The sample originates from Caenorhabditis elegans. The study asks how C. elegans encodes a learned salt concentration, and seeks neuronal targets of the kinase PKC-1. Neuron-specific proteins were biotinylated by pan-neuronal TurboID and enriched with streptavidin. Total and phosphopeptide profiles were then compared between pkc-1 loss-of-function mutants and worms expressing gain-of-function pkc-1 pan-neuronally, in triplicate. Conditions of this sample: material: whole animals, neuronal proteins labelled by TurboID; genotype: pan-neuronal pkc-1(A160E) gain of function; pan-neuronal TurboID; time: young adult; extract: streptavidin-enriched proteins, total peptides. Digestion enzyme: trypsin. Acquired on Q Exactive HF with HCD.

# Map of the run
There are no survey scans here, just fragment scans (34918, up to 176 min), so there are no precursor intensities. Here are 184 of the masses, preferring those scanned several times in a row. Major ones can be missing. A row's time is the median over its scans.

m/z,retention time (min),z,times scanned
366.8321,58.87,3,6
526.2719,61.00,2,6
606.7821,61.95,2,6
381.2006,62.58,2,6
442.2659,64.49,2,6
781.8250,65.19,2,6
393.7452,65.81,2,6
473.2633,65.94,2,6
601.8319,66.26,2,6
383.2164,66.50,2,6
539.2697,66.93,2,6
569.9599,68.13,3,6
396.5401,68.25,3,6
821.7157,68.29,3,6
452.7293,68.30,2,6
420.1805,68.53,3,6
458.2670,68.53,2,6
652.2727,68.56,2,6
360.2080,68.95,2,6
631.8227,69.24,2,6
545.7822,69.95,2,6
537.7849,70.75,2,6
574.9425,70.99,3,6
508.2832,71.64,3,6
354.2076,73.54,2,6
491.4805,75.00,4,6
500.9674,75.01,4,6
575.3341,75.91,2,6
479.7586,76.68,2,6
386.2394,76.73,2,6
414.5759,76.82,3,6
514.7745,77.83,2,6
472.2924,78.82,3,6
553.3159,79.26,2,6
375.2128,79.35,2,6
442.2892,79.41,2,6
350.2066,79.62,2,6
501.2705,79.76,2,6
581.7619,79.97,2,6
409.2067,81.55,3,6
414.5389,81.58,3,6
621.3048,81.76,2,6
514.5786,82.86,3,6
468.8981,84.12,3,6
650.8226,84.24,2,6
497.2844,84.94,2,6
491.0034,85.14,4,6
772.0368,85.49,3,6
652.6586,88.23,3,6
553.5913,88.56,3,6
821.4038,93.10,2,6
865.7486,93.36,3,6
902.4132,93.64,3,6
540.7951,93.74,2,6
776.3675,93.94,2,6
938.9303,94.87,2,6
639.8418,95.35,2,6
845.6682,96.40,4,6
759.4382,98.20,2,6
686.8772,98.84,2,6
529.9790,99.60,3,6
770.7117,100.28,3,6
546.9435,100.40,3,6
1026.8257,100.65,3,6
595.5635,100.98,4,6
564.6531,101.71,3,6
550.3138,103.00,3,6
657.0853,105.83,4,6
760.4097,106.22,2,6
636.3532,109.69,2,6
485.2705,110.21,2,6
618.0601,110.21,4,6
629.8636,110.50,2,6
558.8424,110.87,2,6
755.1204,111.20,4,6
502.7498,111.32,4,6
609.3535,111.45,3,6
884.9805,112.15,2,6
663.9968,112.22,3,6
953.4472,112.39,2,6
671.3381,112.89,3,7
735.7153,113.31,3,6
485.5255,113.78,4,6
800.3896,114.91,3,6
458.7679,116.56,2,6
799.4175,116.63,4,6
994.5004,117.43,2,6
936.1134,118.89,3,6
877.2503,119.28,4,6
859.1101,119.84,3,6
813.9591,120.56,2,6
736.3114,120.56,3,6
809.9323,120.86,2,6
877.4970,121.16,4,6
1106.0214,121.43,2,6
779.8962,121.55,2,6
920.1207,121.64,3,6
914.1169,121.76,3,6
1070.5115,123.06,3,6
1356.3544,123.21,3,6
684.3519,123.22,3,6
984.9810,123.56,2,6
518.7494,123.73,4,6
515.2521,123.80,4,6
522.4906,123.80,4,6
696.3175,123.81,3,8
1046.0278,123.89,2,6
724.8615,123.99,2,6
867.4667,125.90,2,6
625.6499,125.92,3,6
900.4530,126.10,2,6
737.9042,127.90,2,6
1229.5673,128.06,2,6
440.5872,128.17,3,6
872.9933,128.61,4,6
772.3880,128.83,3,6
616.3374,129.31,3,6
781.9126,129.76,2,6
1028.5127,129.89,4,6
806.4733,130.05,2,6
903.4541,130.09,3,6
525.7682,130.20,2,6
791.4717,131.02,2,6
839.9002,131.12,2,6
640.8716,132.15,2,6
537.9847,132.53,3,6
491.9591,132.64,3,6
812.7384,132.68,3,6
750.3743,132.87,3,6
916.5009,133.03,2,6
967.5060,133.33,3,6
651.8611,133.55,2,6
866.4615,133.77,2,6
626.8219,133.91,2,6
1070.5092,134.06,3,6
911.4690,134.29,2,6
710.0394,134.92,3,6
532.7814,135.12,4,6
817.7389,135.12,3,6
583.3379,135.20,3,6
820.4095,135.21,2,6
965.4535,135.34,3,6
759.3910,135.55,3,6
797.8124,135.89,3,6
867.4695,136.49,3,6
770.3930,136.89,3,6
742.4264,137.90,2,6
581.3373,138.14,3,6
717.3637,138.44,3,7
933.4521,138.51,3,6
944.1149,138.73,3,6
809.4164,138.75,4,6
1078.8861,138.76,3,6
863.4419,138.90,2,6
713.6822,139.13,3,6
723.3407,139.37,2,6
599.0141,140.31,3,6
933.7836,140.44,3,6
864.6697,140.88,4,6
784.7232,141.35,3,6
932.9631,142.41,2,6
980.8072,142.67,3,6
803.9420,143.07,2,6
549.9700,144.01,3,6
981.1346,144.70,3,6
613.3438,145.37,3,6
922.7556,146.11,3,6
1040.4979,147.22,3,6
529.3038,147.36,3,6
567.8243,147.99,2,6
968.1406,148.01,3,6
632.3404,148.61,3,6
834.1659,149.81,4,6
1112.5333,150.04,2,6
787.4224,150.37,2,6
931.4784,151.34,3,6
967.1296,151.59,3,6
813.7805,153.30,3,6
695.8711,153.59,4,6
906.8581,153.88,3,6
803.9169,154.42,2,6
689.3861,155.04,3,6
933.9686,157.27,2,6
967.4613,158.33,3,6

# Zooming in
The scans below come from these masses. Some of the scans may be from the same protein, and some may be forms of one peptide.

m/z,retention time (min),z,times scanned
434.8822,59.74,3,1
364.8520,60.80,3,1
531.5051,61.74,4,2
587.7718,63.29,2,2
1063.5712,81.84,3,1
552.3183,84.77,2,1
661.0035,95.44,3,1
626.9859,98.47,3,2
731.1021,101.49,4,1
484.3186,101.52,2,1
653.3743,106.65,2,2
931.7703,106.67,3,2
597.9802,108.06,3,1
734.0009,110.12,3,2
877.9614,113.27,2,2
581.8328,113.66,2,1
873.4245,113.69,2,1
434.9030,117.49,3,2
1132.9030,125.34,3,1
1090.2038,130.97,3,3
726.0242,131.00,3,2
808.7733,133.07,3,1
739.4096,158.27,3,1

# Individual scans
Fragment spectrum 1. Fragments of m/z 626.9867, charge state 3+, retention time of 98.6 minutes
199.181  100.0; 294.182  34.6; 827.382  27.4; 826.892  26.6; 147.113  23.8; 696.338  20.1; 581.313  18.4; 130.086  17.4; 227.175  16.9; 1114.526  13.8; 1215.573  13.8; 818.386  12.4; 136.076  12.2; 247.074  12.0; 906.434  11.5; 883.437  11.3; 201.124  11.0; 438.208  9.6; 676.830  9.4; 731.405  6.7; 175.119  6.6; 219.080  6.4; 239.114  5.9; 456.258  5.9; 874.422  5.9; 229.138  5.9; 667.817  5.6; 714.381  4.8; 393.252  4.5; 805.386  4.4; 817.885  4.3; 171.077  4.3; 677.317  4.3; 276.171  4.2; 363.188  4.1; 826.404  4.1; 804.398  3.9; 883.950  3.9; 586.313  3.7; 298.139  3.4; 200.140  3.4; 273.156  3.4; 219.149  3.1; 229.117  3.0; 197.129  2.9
Ions assigned: 147.113 (y1 +K); 294.182 (y2 +F); 393.252 (y3 +V); 197.129 (y3^2); 581.313 (y5 +GM); 696.338 (y6 +N(deam)); 827.382 (y7 +M); 1114.526 (y10 +STV); 1215.573 (y11 +T); 676.830 (y12^2 +H); 826.892 (y16^2); 883.437 (y17^2 +I); 227.175 (b2 +II); 130.086 (y1-NH3); 276.171 (y2-H2O); 667.817 (y12-H2O^2); 817.885 (y16-H2O^2); 818.386 (y16-NH3^2); 874.422 (y17-H2O^2); 199.181 (a2); 201.124 (internal-TV); 219.080 (internal-MN(deam)-CO); 239.114 (internal-HT); 247.074 (internal-MN(deam))
Candidate peptides:
1) IIGSGVHTSTVMN(deam)GMVFK: 99%
From: T-complex protein 1 subunit theta (cct-8, Q9N358)

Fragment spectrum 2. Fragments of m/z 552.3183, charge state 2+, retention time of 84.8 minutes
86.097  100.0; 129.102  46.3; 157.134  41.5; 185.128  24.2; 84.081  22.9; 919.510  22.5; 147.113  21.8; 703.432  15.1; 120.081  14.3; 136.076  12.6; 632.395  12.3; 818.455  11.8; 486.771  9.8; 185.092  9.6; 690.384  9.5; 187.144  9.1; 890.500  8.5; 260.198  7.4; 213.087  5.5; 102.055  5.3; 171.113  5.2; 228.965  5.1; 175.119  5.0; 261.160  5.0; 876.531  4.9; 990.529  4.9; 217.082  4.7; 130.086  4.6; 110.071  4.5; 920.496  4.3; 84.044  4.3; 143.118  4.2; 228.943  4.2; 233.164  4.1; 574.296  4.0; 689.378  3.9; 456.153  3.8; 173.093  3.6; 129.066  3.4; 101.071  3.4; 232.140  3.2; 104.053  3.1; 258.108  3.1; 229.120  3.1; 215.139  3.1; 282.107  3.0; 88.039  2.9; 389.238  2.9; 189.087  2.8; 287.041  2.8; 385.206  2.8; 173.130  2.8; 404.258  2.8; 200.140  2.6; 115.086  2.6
Ions assigned: 147.113 (y1 +K); 260.198 (y2 +L); 632.395 (y6); 703.432 (y7 +A); 818.455 (y8 +D); 919.510 (y9 +T); 990.529 (y10 +A); 185.128 (b2 +LA); 129.102 (y1-H2O); 130.086 (y1-NH3); 486.771 (y10-H2O^2); 157.134 (a2); 173.093 (internal-AT); 187.144 (internal-TI-CO); 189.087 (internal-ST); 215.139 (internal-TI); 217.082 (internal-TD); 258.108 (internal-DAA); 84.081 (immonium K-NH3); 86.097 (immonium L/I); 88.039 (immonium D)
Candidate peptides:
1) LATDAASTILK: 99%
From: T-complex protein 1 subunit theta (cct-8, Q9N358)

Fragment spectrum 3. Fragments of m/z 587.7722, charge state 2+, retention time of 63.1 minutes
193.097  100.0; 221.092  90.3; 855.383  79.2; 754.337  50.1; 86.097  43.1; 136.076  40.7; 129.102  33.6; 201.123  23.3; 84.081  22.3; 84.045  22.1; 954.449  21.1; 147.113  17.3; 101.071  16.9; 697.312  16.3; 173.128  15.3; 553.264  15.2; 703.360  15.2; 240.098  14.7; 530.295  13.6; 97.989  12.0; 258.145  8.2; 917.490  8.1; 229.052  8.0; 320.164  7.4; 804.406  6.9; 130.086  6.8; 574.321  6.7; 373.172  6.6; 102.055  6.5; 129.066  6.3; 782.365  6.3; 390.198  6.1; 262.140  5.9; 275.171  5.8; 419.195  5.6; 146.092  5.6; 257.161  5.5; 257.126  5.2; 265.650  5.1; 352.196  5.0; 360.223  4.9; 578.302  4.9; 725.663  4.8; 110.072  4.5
Ions assigned: 147.113 (y1 +K); 262.140 (y2 +D); 390.198 (y3 +Q); 553.264 (y4 +Y); 697.312 (y6 +GS); 754.337 (y7 +G); 855.383 (y8 +T); 954.449 (y9 +V); 221.092 (b2 +GY); 320.164 (b3 +V); 129.102 (y1-H2O); 130.086 (y1-NH3); 373.172 (y3-NH3); 419.195 (y8-H2O^2); 193.097 (a2); 173.128 (internal-VT-CO); 201.123 (internal-VT); 258.145 (internal-VTG); 84.045 (immonium Q-NH3); 84.081 (immonium K-NH3); 101.071 (immonium Q); 136.076 (immonium Y)
Candidate peptides:
1) GYVTGGSYQDK: 99%
From: Peptidase C1A papain C-terminal domain-containing protein (cpr-9, Q20950)
Likely also present: QQLTEAEVQK, charge 2, m/z 587.31; its peaks: 257.126 (b2); 275.171 (y2); 574.321 (y5); 703.360 (y6); 804.406 (y7); 917.490 (y8)

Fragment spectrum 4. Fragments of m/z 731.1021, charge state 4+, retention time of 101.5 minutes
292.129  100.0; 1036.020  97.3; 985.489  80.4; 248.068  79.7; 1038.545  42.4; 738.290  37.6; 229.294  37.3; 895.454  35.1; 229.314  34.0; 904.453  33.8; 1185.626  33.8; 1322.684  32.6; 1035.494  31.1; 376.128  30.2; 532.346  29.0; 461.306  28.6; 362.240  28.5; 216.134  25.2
Ions assigned: 362.240 (y3 +SKK); 461.306 (y4 +V); 532.346 (y5 +A); 1038.545 (y10); 1185.626 (y11 +F); 1322.684 (y12 +H); 985.489 (y17^2); 1036.020 (y18^2 +T); 248.068 (b2 +SC(cam)); 376.128 (b3 +Q); 738.290 (b7); 895.454 (y16-NH3^2); 216.134 (internal-SK); 292.129 (internal-YQ)
Candidate peptides:
1) SC(cam)QAGYALTYQQDLHFGQSAYAVSKK: 90%
From: Peptidase C1A papain C-terminal domain-containing protein (cpr-9, Q20950)

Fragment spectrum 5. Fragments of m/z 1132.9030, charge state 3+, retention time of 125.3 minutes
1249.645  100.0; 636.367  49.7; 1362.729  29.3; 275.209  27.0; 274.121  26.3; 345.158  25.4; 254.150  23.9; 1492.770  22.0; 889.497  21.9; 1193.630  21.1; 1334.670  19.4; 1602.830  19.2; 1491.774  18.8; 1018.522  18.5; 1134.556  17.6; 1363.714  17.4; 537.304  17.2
Ions assigned: 275.209 (y2 +KK); 537.304 (y4 +FD); 636.367 (y5 +V); 1249.645 (y11); 1362.729 (y12 +I); 1491.774 (y13 +E); 274.121 (b2 +IC(cam)); 345.158 (b3 +A); 1492.770 (y13 isotope)
Candidate peptides:
1) IC(cam)APAVNLLGHC(cam)DSVAVQEIGDENVVVFDKK: 90%
From: T-complex protein 1 subunit theta (cct-8, Q9N358)

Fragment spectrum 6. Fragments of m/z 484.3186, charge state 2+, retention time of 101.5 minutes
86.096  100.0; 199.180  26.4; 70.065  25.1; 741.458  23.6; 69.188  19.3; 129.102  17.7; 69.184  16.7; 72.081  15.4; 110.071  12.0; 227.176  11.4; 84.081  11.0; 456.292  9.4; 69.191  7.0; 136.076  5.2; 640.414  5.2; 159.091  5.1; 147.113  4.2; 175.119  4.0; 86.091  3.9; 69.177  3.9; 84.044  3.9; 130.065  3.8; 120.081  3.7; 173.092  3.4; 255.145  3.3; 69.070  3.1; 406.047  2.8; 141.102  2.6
Ions assigned: 175.119 (y1 +R); 456.292 (y4 +LAP); 640.414 (y6 +AL); 741.458 (y7 +T); 227.176 (b2 +IL); 255.145 (y2-NH3); 199.180 (a2); 173.092 (internal-TA); 70.065 (immonium P); 86.096 (immonium L/I)
Candidate peptides:
1) ILTALLAPR: 95%
From: Protein pad-1 (pad-1, Q9XW10)

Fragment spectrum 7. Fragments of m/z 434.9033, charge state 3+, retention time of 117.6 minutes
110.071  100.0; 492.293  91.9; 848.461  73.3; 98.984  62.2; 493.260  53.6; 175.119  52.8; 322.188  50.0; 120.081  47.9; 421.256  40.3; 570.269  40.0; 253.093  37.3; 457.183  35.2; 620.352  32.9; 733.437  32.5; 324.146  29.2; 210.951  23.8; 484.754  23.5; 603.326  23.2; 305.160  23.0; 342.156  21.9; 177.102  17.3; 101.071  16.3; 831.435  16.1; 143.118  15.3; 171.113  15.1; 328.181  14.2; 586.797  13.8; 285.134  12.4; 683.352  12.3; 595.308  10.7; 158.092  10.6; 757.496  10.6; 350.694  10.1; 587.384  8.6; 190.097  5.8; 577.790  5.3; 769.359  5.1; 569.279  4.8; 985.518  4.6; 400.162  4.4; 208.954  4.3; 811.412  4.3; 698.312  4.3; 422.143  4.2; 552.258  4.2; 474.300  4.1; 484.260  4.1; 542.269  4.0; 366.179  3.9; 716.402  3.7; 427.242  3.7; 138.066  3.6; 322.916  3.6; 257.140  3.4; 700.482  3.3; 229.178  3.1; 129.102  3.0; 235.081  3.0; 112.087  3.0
Ions assigned: 175.119 (y1 +R); 322.188 (y2 +F); 421.256 (y3 +V); 492.293 (y4 +A); 620.352 (y5 +Q); 733.437 (y6 +L); 848.461 (y7 +D); 985.518 (y8 +H); 493.260 (y8^2); 595.308 (y10^2 +GF); 171.113 (b2 +IG); 570.269 (b5 +FHD); 683.352 (b6 +L); 811.412 (b7 +Q); 158.092 (y1-NH3); 305.160 (y2-NH3); 603.326 (y5-NH3); 716.402 (y6-NH3); 831.435 (y7-NH3); 484.260 (y8-H2O^2); 484.754 (y8-NH3^2); 586.797 (y10-NH3^2); 552.258 (b5-H2O); 143.118 (a2); 542.269 (a5); 253.093 (internal-HD); 257.140 (internal-FH-CO); 285.134 (internal-FH); 342.156 (internal-GFH); 366.179 (internal-HDL); 400.162 (internal-FHD); 457.183 (internal-GFHD); 101.071 (immonium Q); 110.071 (immonium H); 112.087 (immonium R-NH3); 120.081 (immonium F)
Candidate peptides:
1) IGFHDLQAVFR: 99%
From: Rho GTPase-activating protein syd-1 (syd-1, Q86NH1)

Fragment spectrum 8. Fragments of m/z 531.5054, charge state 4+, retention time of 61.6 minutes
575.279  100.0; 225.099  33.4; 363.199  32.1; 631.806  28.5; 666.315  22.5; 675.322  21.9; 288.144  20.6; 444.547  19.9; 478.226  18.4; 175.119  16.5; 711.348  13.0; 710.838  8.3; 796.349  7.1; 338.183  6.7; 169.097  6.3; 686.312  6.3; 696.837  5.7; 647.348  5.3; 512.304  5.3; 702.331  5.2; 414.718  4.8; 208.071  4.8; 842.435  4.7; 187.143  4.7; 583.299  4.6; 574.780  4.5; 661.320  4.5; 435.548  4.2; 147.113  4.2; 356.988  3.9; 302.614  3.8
Ions assigned: 175.119 (y1 +R); 363.199 (y3 +ST); 478.226 (y4 +D); 575.279 (y5 +P); 288.144 (y5^2); 225.099 (b2 +SH); 338.183 (b3 +L); 574.780 (b10^2); 631.806 (b11^2 +N); 675.322 (b12^2 +S); 710.838 (b13^2 +A); 686.312 (y6-NH3); 666.315 (b12-H2O^2); 702.331 (b13-NH3^2)
Candidate peptides:
1) SHLEHSRPFGNSAQPDSTR: 99%
From: 26S proteasome non-ATPase regulatory subunit 2 (rpn-1, Q9GZH5)

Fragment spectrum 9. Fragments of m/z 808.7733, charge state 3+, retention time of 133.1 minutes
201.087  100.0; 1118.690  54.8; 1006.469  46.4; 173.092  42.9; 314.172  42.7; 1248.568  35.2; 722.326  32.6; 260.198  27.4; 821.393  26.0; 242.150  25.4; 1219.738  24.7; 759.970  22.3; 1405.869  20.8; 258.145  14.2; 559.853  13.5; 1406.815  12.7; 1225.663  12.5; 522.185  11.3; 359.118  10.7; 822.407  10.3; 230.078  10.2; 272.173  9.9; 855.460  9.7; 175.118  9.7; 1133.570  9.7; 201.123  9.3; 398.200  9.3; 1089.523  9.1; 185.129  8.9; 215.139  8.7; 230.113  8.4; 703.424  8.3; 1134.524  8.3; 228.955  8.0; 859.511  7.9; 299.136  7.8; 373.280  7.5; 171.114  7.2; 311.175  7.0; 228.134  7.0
Ions assigned: 260.198 (y2 +LK); 373.280 (y3 +I); 1118.690 (y10); 559.853 (y10^2); 1219.738 (y11 +T); 1405.869 (y13 +SV); 703.424 (y13^2); 759.970 (y14^2 +L); 201.087 (b2 +AE); 314.172 (b3 +L); 173.092 (a2); 171.114 (internal-GL); 185.129 (internal-LA); 201.123 (internal-LS); 230.078 (internal-ND); 359.118 (internal-NDE); 522.185 (internal-NDEY)
Candidate peptides:
1) AELANDEYLSVTPHLEGLVILK: 90%
From: 26S proteasome non-ATPase regulatory subunit 2 (rpn-1, Q9GZH5)

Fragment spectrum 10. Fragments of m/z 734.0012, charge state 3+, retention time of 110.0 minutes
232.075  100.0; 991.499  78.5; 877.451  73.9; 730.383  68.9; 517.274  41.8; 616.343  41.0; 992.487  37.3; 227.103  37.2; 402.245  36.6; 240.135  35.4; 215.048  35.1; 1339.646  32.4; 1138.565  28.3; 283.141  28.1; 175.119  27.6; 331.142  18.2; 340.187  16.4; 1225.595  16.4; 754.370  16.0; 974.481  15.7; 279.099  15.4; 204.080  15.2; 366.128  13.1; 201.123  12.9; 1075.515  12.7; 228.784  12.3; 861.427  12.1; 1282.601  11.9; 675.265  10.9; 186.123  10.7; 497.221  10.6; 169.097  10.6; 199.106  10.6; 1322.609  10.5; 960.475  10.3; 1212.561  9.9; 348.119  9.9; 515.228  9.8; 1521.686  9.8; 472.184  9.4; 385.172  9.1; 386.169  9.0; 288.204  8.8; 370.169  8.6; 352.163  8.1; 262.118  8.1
Ions assigned: 175.119 (y1 +R); 288.204 (y2 +I); 402.245 (y3 +N); 517.274 (y4 +D); 616.343 (y5 +V); 730.383 (y6 +N); 877.451 (y7 +F); 991.499 (y8 +N); 1138.565 (y9 +F); 1225.595 (y10 +S); 1339.646 (y11 +N); 754.370 (y13^2 +PA); 232.075 (b2 +AC(cam)); 331.142 (b3 +V); 974.481 (y8-NH3); 1322.609 (y11-NH3); 515.228 (b5-H2O); 675.265 (b6-H2O); 204.080 (a2); 169.097 (internal-PA); 201.123 (internal-VT); 262.118 (internal-FN); 283.141 (internal-PAN)
Candidate peptides:
1) AC(cam)VTTC(cam)PANSFNFNVDNIR: 99%
From: T-complex protein 1 subunit theta (cct-8, Q9N358)

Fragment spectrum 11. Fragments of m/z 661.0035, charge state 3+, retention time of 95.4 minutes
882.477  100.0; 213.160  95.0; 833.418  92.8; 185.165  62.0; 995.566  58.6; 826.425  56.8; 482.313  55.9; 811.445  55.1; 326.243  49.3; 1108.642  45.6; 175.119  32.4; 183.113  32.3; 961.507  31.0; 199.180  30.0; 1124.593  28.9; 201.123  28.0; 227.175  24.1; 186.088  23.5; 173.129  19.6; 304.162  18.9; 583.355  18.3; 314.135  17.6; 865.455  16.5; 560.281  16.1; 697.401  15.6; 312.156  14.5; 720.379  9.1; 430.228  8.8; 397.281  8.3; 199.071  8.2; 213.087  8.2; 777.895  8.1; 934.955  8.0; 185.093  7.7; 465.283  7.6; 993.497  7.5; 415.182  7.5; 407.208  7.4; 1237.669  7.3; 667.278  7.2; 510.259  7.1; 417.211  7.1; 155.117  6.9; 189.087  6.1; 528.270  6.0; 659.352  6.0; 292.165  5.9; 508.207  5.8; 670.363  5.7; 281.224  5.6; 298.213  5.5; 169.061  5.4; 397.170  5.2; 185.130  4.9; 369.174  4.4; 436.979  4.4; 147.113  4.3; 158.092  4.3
Ions assigned: 175.119 (y1 +R); 407.208 (y3 +TM); 833.418 (y7); 417.211 (y7^2); 961.507 (y8 +K); 1124.593 (y9 +Y); 1237.669 (y10 +L); 720.379 (y12^2 +TT); 777.895 (y13^2 +D); 826.425 (y14^2 +P); 201.123 (b2 +LS); 158.092 (y1-NH3); 183.113 (b2-H2O); 312.156 (b3-H2O); 173.129 (a2); 314.135 (internal-SEP); 415.182 (internal-PDTT); 528.270 (internal-PDTTL)
Candidate peptides:
1) LSEPDTTLYKPSLETMR: 99%
From: 26S proteasome non-ATPase regulatory subunit 2 (rpn-1, Q9GZH5)
Likely also present: LVIIANNTPPLR, charge 2, m/z 660.90; its peaks: 213.160 (b2); 326.243 (b3); 583.355 (y5); 697.401 (y6); 811.445 (y7); 882.477 (y8); 995.566 (y9); 1108.642 (y10)

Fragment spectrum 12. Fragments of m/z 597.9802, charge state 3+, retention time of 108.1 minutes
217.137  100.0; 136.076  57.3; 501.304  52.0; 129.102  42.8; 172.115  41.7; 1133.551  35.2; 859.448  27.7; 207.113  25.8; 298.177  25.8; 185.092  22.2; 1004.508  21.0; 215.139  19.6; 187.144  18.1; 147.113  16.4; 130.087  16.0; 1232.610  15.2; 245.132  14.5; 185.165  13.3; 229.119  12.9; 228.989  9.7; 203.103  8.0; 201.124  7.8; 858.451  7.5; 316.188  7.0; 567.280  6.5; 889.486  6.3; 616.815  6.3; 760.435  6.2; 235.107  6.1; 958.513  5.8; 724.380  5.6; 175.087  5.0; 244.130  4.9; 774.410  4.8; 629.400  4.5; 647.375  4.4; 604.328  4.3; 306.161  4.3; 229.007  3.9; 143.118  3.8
Ions assigned: 147.113 (y1 +K); 501.304 (y5); 629.400 (y6 +K); 760.435 (y7 +M); 889.486 (y8 +E); 1004.508 (y9 +D); 1133.551 (y10 +E); 567.280 (y10^2); 1232.610 (y11 +V); 616.815 (y11^2); 774.410 (y14^2 +TTL); 245.132 (b2 +ML); 129.102 (y1-H2O); 130.087 (y1-NH3); 217.137 (a2); 185.092 (internal-TT-H2O); 187.144 (internal-LT-CO); 201.124 (internal-SL); 203.103 (internal-TT); 215.139 (internal-LT); 229.119 (internal-VE); 298.177 (internal-LTT-H2O); 316.188 (internal-LTT)
Candidate peptides:
1) MLTTLVEDEMKPGSLK: 99%
From: 26S proteasome non-ATPase regulatory subunit 2 (rpn-1, Q9GZH5)

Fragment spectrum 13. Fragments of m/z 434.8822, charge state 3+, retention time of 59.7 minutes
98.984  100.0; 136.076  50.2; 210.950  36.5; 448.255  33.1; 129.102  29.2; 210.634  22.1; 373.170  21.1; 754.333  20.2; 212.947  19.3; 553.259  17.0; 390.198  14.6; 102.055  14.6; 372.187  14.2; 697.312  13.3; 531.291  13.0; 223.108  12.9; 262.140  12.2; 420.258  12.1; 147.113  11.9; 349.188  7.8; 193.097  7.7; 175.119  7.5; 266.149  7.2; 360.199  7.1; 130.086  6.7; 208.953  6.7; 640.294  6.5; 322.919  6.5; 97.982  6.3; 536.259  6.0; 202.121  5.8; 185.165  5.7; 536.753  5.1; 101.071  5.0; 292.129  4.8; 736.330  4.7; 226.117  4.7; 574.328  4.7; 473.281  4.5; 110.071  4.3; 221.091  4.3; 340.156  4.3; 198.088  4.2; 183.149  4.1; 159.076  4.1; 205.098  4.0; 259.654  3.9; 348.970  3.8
Against scan 3, the neutral mass is about 128.09 Da heavier. Recurring here: that scan's y1, y2, y3, y4, y6 and y7. Moved by the same mass: that scan's b2 to 349.188 (b3 here), b3 to 448.255 (b4 here).
Ions assigned: 147.113 (y1 +K); 262.140 (y2 +D); 390.198 (y3 +Q); 553.259 (y4 +Y); 640.294 (y5 +S); 697.312 (y6 +G); 754.333 (y7 +G); 349.188 (b3 +KGY); 448.255 (b4 +V); 129.102 (y1-H2O); 130.086 (y1-NH3); 372.187 (y3-H2O); 373.170 (y3-NH3); 340.156 (y6-H2O^2); 736.330 (y7-H2O); 531.291 (b5-H2O); 266.149 (b5-H2O^2); 420.258 (a4); 159.076 (internal-TG); 193.097 (internal-GY-CO); 221.091 (internal-GY); 292.129 (internal-YQ); 101.071 (immonium Q); 136.076 (immonium Y)
Candidate peptides:
1) KGYVTGGSYQDK: 99%
From: Peptidase C1A papain C-terminal domain-containing protein (cpr-9, Q20950)

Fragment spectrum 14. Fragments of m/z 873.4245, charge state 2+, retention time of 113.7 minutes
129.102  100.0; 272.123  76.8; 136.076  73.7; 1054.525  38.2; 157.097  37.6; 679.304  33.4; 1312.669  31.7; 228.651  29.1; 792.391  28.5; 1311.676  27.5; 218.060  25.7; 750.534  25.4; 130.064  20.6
Ions assigned: 679.304 (y6); 792.391 (y7 +L); 1054.525 (y9 +YV); 1311.676 (y12 +SGL); 157.097 (b2 +GV); 272.123 (b3 +D); 129.102 (a2); 218.060 (internal-C(cam)G); 136.076 (immonium Y); 1312.669 (y12 isotope)
Candidate peptides:
1) GVDYSGLYVLC(cam)GSVEK: 90%
From: Rho GTPase-activating protein syd-1 (syd-1, Q86NH1)

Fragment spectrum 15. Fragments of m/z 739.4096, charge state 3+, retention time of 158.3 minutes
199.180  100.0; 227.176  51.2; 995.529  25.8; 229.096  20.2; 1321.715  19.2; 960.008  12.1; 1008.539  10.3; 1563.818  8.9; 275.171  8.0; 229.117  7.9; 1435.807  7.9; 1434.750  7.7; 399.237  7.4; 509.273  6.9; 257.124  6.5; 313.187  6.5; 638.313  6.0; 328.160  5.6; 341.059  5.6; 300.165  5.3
Ions assigned: 275.171 (y3 +GAK); 509.273 (y5 +SF); 638.313 (y6 +E); 1008.539 (y9 +KEI); 1321.715 (y12 +ELA); 1563.818 (y14 +EI); 960.008 (y19^2); 995.529 (y20^2 +A); 227.176 (b2 +LL); 199.180 (a2); 229.117 (internal-VE); 257.124 (internal-AGAG); 313.187 (internal-LAGA)
Candidate peptides:
1) LLAGAGAVEIELAKEIESFGAK: 90%
From: T-complex protein 1 subunit theta (cct-8, Q9N358)

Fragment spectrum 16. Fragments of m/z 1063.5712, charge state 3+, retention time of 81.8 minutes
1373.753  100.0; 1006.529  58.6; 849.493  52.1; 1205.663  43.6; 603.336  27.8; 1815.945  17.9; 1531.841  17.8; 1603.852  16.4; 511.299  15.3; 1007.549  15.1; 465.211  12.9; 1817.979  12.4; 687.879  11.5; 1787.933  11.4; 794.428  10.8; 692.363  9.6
Ions assigned: 511.299 (y5); 849.493 (y9); 1205.663 (y13); 603.336 (y13^2); 1815.945 (b20)
Candidate peptides:
1) AAATPARPAAQPGNVNVAGTPAPTGTPAVAPAAPR: 60%
From: 26S proteasome non-ATPase regulatory subunit 2 (rpn-1, Q9GZH5), if the peptide is right

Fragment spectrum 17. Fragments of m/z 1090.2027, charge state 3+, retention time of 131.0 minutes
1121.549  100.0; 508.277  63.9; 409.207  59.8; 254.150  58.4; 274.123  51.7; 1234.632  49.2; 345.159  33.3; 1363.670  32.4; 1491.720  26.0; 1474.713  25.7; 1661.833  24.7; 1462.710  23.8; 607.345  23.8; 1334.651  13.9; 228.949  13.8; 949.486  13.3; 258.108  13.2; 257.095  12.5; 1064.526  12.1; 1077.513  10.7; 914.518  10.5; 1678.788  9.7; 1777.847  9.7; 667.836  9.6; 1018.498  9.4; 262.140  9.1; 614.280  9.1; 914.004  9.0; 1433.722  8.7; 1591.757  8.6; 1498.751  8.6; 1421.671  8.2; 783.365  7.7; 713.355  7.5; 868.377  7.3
Against scan 5, the neutral mass is about 128.10 Da lighter. The peaks in common include scan 5's b2 and b3. Shifted by that mass: that scan's y4 to 409.207 (y3 here), y5 to 508.277 (y4 here), y11 to 1121.549 (y10 here), y12 to 1234.632 (y11 here), y13 to 1363.670 (y12 here).
Ions assigned: 262.140 (y2 +DK); 409.207 (y3 +F); 508.277 (y4 +V); 607.345 (y5 +V); 949.486 (y8 +ENV); 1064.526 (y9 +D); 1121.549 (y10 +G); 1234.632 (y11 +I); 1363.670 (y12 +E); 1491.720 (y13 +Q); 1661.833 (y15 +AV); 1462.710 (y27^2); 274.123 (b2 +IC(cam)); 345.159 (b3 +A); 1421.671 (b13); 1678.788 (b16 +SVA); 1777.847 (b17 +V); 1474.713 (y13-NH3); 258.108 (internal-QE)
Candidate peptides:
1) IC(cam)APAVNLLGHC(cam)DSVAVQEIGDENVVVFDK: 99%
From: T-complex protein 1 subunit theta (cct-8, Q9N358)

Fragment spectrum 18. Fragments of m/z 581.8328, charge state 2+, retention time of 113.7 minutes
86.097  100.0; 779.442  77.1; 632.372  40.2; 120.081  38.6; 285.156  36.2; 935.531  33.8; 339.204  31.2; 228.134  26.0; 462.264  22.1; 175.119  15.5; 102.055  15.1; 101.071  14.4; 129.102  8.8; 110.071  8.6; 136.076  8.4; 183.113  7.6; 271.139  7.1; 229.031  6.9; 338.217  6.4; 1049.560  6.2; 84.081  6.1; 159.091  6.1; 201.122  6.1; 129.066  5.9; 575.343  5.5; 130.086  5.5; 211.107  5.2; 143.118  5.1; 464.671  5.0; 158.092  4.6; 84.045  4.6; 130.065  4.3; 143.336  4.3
Ions assigned: 175.119 (y1 +R); 462.264 (y4 +SLS); 575.343 (y5 +I); 632.372 (y6 +G); 779.442 (y7 +F); 935.531 (y9 +GV); 1049.560 (y10 +N); 228.134 (b2 +LN); 285.156 (b3 +G); 158.092 (y1-NH3); 211.107 (b2-NH3); 183.113 (internal-IS-H2O); 201.122 (internal-IS); 271.139 (internal-NGV); 86.097 (immonium L/I); 120.081 (immonium F)
Candidate peptides:
1) LNGVFGISLSR: 99%
From: Rho GTPase-activating protein syd-1 (syd-1, Q86NH1)

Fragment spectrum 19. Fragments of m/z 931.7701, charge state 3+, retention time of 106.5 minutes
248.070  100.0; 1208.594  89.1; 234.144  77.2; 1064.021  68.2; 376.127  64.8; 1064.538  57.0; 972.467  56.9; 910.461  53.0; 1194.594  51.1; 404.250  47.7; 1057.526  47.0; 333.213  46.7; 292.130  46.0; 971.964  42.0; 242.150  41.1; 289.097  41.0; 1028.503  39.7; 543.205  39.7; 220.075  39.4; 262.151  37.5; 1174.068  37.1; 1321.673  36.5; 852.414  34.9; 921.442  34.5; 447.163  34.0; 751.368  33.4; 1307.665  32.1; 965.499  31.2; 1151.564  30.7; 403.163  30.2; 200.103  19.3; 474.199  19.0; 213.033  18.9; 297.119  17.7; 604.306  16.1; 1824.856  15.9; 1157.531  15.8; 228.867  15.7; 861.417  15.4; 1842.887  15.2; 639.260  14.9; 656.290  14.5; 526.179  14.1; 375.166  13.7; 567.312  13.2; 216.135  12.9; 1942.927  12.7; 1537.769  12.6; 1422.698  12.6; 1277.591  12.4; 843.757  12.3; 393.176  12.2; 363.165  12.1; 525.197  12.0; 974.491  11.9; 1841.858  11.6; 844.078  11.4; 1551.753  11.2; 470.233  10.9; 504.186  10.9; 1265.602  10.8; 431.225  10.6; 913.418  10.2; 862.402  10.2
Relative to scan 4, the neutral mass is about 128.09 Da lighter. Shared peaks include that scan's b2 and b3. Shifted by that mass: that scan's y3 to 234.144 (y2 here), y4 to 333.213 (y3 here), y5 to 404.250 (y4 here), y10 to 910.461 (y9 here), y11 to 1057.526 (y10 here).
Ions assigned: 234.144 (y2 +SK); 333.213 (y3 +V); 404.250 (y4 +A); 567.312 (y5 +Y); 910.461 (y9); 1057.526 (y10 +F); 1194.594 (y11 +H); 1307.665 (y12 +L); 1422.698 (y13 +D); 1841.858 (y16 +YQQ); 921.442 (y16^2); 1942.927 (y17 +T); 971.964 (y17^2); 1028.503 (y18^2 +L); 1064.021 (y19^2 +A); 1174.068 (y21^2 +GY); 248.070 (b2 +SC(cam)); 376.127 (b3 +Q); 447.163 (b4 +A); 504.186 (b5 +G); 216.135 (y2-H2O); 1824.856 (y16-NH3); 220.075 (a2); 200.103 (internal-QA); 289.097 (internal-C(cam)Q); 292.130 (internal-YQ); 363.165 (internal-AGYA); 375.166 (internal-TYQ-H2O); 393.176 (internal-TYQ); 972.467 (y17^2 isotope)
Candidate peptides:
1) SC(cam)QAGYALTYQQDLHFGQSAYAVSK: 99%
From: Peptidase C1A papain C-terminal domain-containing protein (cpr-9, Q20950)

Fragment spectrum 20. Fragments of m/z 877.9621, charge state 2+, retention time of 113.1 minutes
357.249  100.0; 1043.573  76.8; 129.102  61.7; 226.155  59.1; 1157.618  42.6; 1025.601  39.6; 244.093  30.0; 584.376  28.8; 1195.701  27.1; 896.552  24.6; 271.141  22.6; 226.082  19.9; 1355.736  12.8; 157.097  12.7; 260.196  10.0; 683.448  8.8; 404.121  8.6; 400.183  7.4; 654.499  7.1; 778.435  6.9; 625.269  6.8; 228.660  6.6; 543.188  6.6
Ions assigned: 260.196 (y2 +KL); 357.249 (y3 +P); 584.376 (y6 +GGI); 683.448 (y7 +V); 896.552 (y10 +GGV); 1025.601 (y11 +E); 1195.701 (y13 +GI); 1355.736 (y14 +C(cam)); 157.097 (b2 +GV); 271.141 (b3 +N); 400.183 (b4 +E); 543.188 (b5-NH3); 129.102 (a2); 226.082 (internal-NE-H2O); 226.155 (internal-PK); 244.093 (internal-NE); 404.121 (internal-NEC(cam))
Candidate peptides:
1) GVNEC(cam)GIEGGVVGGIPKL: 99%
From: Peptidase C1A papain C-terminal domain-containing protein (cpr-9, Q20950)

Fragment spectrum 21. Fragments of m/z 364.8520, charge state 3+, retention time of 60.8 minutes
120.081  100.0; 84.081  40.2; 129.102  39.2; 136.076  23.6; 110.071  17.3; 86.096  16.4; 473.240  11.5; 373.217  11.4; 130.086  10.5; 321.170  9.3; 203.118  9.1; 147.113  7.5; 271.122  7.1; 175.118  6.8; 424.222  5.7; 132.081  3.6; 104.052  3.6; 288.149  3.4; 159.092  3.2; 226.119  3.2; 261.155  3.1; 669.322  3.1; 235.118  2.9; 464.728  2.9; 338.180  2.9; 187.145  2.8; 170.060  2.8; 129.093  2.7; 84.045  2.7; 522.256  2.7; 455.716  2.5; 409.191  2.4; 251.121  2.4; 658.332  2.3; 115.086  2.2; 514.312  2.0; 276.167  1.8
Ions assigned: 147.113 (y1 +K); 261.155 (y2 +N); 424.222 (y3 +Y); 658.332 (y5 +PH); 473.240 (y7^2 +MR); 669.322 (b5); 129.102 (y1-H2O); 130.086 (y1-NH3); 464.728 (y7-NH3^2); 251.121 (a2); 235.118 (internal-PH); 288.149 (internal-MR); 522.256 (internal-MRPH); 84.081 (immonium K-NH3); 104.052 (immonium M); 110.071 (immonium H); 120.081 (immonium F); 136.076 (immonium Y)
Candidate peptides:
1) FMRPHYNK: 99%
From: 26S proteasome non-ATPase regulatory subunit 2 (rpn-1, Q9GZH5)

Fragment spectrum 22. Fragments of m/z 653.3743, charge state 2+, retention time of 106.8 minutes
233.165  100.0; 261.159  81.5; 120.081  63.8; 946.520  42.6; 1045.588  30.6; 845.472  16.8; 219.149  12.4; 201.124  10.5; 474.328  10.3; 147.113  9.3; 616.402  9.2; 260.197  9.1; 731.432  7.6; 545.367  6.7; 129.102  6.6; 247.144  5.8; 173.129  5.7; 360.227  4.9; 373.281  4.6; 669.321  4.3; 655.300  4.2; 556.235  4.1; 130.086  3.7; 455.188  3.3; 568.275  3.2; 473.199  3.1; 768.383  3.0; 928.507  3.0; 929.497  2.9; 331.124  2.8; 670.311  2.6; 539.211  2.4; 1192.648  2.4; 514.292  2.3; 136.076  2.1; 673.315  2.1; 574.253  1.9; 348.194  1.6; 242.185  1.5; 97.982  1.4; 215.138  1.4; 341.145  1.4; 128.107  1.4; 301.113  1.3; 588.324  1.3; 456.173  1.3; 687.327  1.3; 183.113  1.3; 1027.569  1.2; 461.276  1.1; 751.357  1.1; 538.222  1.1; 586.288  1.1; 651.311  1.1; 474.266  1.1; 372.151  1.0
Ions assigned: 147.113 (y1 +K); 260.197 (y2 +L); 373.281 (y3 +I); 474.328 (y4 +T); 545.367 (y5 +A); 616.402 (y6 +A); 731.432 (y7 +D); 845.472 (y8 +N); 946.520 (y9 +T); 1045.588 (y10 +V); 1192.648 (y11 +F); 261.159 (b2 +LF); 360.227 (b3 +V); 461.276 (b4 +T); 129.102 (y1-H2O); 130.086 (y1-NH3); 242.185 (y2-H2O); 928.507 (y9-H2O); 929.497 (y9-NH3); 1027.569 (y10-H2O); 514.292 (y10-H2O^2); 588.324 (y11-NH3^2); 673.315 (b6-NH3); 233.165 (a2); 173.129 (internal-VT-CO); 183.113 (internal-VT-H2O); 201.124 (internal-VT); 215.138 (internal-TI); 219.149 (internal-FV-CO); 247.144 (internal-FV); 301.113 (internal-NDA); 331.124 (internal-TND); 348.194 (internal-FVT); 372.151 (internal-NDAA); 120.081 (immonium F)
Candidate peptides:
1) LFVTNDAATILK: 99%
From: T-complex protein 1 subunit theta (cct-8, Q9N358)

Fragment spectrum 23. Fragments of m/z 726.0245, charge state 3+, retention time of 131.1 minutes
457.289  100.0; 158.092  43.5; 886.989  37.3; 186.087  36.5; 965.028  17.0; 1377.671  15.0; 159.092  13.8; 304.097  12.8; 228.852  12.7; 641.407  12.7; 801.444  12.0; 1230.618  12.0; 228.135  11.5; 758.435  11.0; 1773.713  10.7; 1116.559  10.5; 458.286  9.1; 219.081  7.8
Ions assigned: 457.289 (y4); 641.407 (y6 +AI); 801.444 (y7 +C(cam)); 1116.559 (y9 +WE); 1230.618 (y10 +N); 1377.671 (y11 +F); 186.087 (b2 +NA); 158.092 (a2); 228.135 (internal-LN); 159.092 (immonium W)
Candidate peptides:
1) NADGTLNLFNWEC(cam)AIPGRK: 90%
From: SUMO-conjugating enzyme UBC9 (ubc-9, Q95017)

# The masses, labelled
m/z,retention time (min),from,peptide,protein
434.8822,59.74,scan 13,KGYVTGGSYQDK,cpr-9
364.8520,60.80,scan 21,FMRPHYNK,rpn-1
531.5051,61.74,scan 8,SHLEHSRPFGNSAQPDSTR,rpn-1
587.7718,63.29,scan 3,GYVTGGSYQDK,cpr-9
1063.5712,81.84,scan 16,AAATPARPAAQPGNVNVAGTPAPTGTPAVAPAAPR (uncertain),"rpn-1, if the peptide is right"
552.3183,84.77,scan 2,LATDAASTILK,cct-8
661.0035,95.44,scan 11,LSEPDTTLYKPSLETMR,rpn-1
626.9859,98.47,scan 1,IIGSGVHTSTVMN(deam)GMVFK,cct-8
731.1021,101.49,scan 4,SC(cam)QAGYALTYQQDLHFGQSAYAVSKK,cpr-9
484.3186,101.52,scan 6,ILTALLAPR,pad-1
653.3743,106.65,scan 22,LFVTNDAATILK,cct-8
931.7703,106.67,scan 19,SC(cam)QAGYALTYQQDLHFGQSAYAVSK,cpr-9
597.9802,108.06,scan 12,MLTTLVEDEMKPGSLK,rpn-1
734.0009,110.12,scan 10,AC(cam)VTTC(cam)PANSFNFNVDNIR,cct-8
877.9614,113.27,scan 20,GVNEC(cam)GIEGGVVGGIPKL,cpr-9
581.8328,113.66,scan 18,LNGVFGISLSR,syd-1
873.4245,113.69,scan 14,GVDYSGLYVLC(cam)GSVEK,syd-1
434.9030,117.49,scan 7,IGFHDLQAVFR,syd-1
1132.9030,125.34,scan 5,IC(cam)APAVNLLGHC(cam)DSVAVQEIGDENVVVFDKK,cct-8
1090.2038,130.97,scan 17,IC(cam)APAVNLLGHC(cam)DSVAVQEIGDENVVVFDK,cct-8
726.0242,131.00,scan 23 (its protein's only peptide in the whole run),NADGTLNLFNWEC(cam)AIPGRK,ubc-9 (rests on one peptide)
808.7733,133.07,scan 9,AELANDEYLSVTPHLEGLVILK,rpn-1
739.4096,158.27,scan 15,LLAGAGAVEIELAKEIESFGAK,cct-8

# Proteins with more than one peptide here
- Scans 1, 2, 5, 10, 15, 17 and 22: 7 peptides of T-complex protein 1 subunit theta (cct-8, Q9N358). These scans cover residues 62-73, 185-203, 207-224, 336-366, 408-429 and 508-518 of its 548 residues.
- Scans 3, 4, 13, 19 and 20: 5 peptides of Peptidase C1A papain C-terminal domain-containing protein (cpr-9, Q20950). These scans cover residues 182-193, 229-254 and 334-351 of its 351 residues.
- Scans 7, 14 and 18: 3 peptides of Rho GTPase-activating protein syd-1 (syd-1, Q86NH1). These scans cover residues 732-742, 749-759 and 783-798 of its 987 residues.
- Scans 8, 9, 11, 12 and 21: 5 peptides of 26S proteasome non-ATPase regulatory subunit 2 (rpn-1, Q9GZH5). These scans cover residues 51-67, 86-93, 337-355, 889-904 and 946-967 of its 981 residues. Scan 16 may belong here too.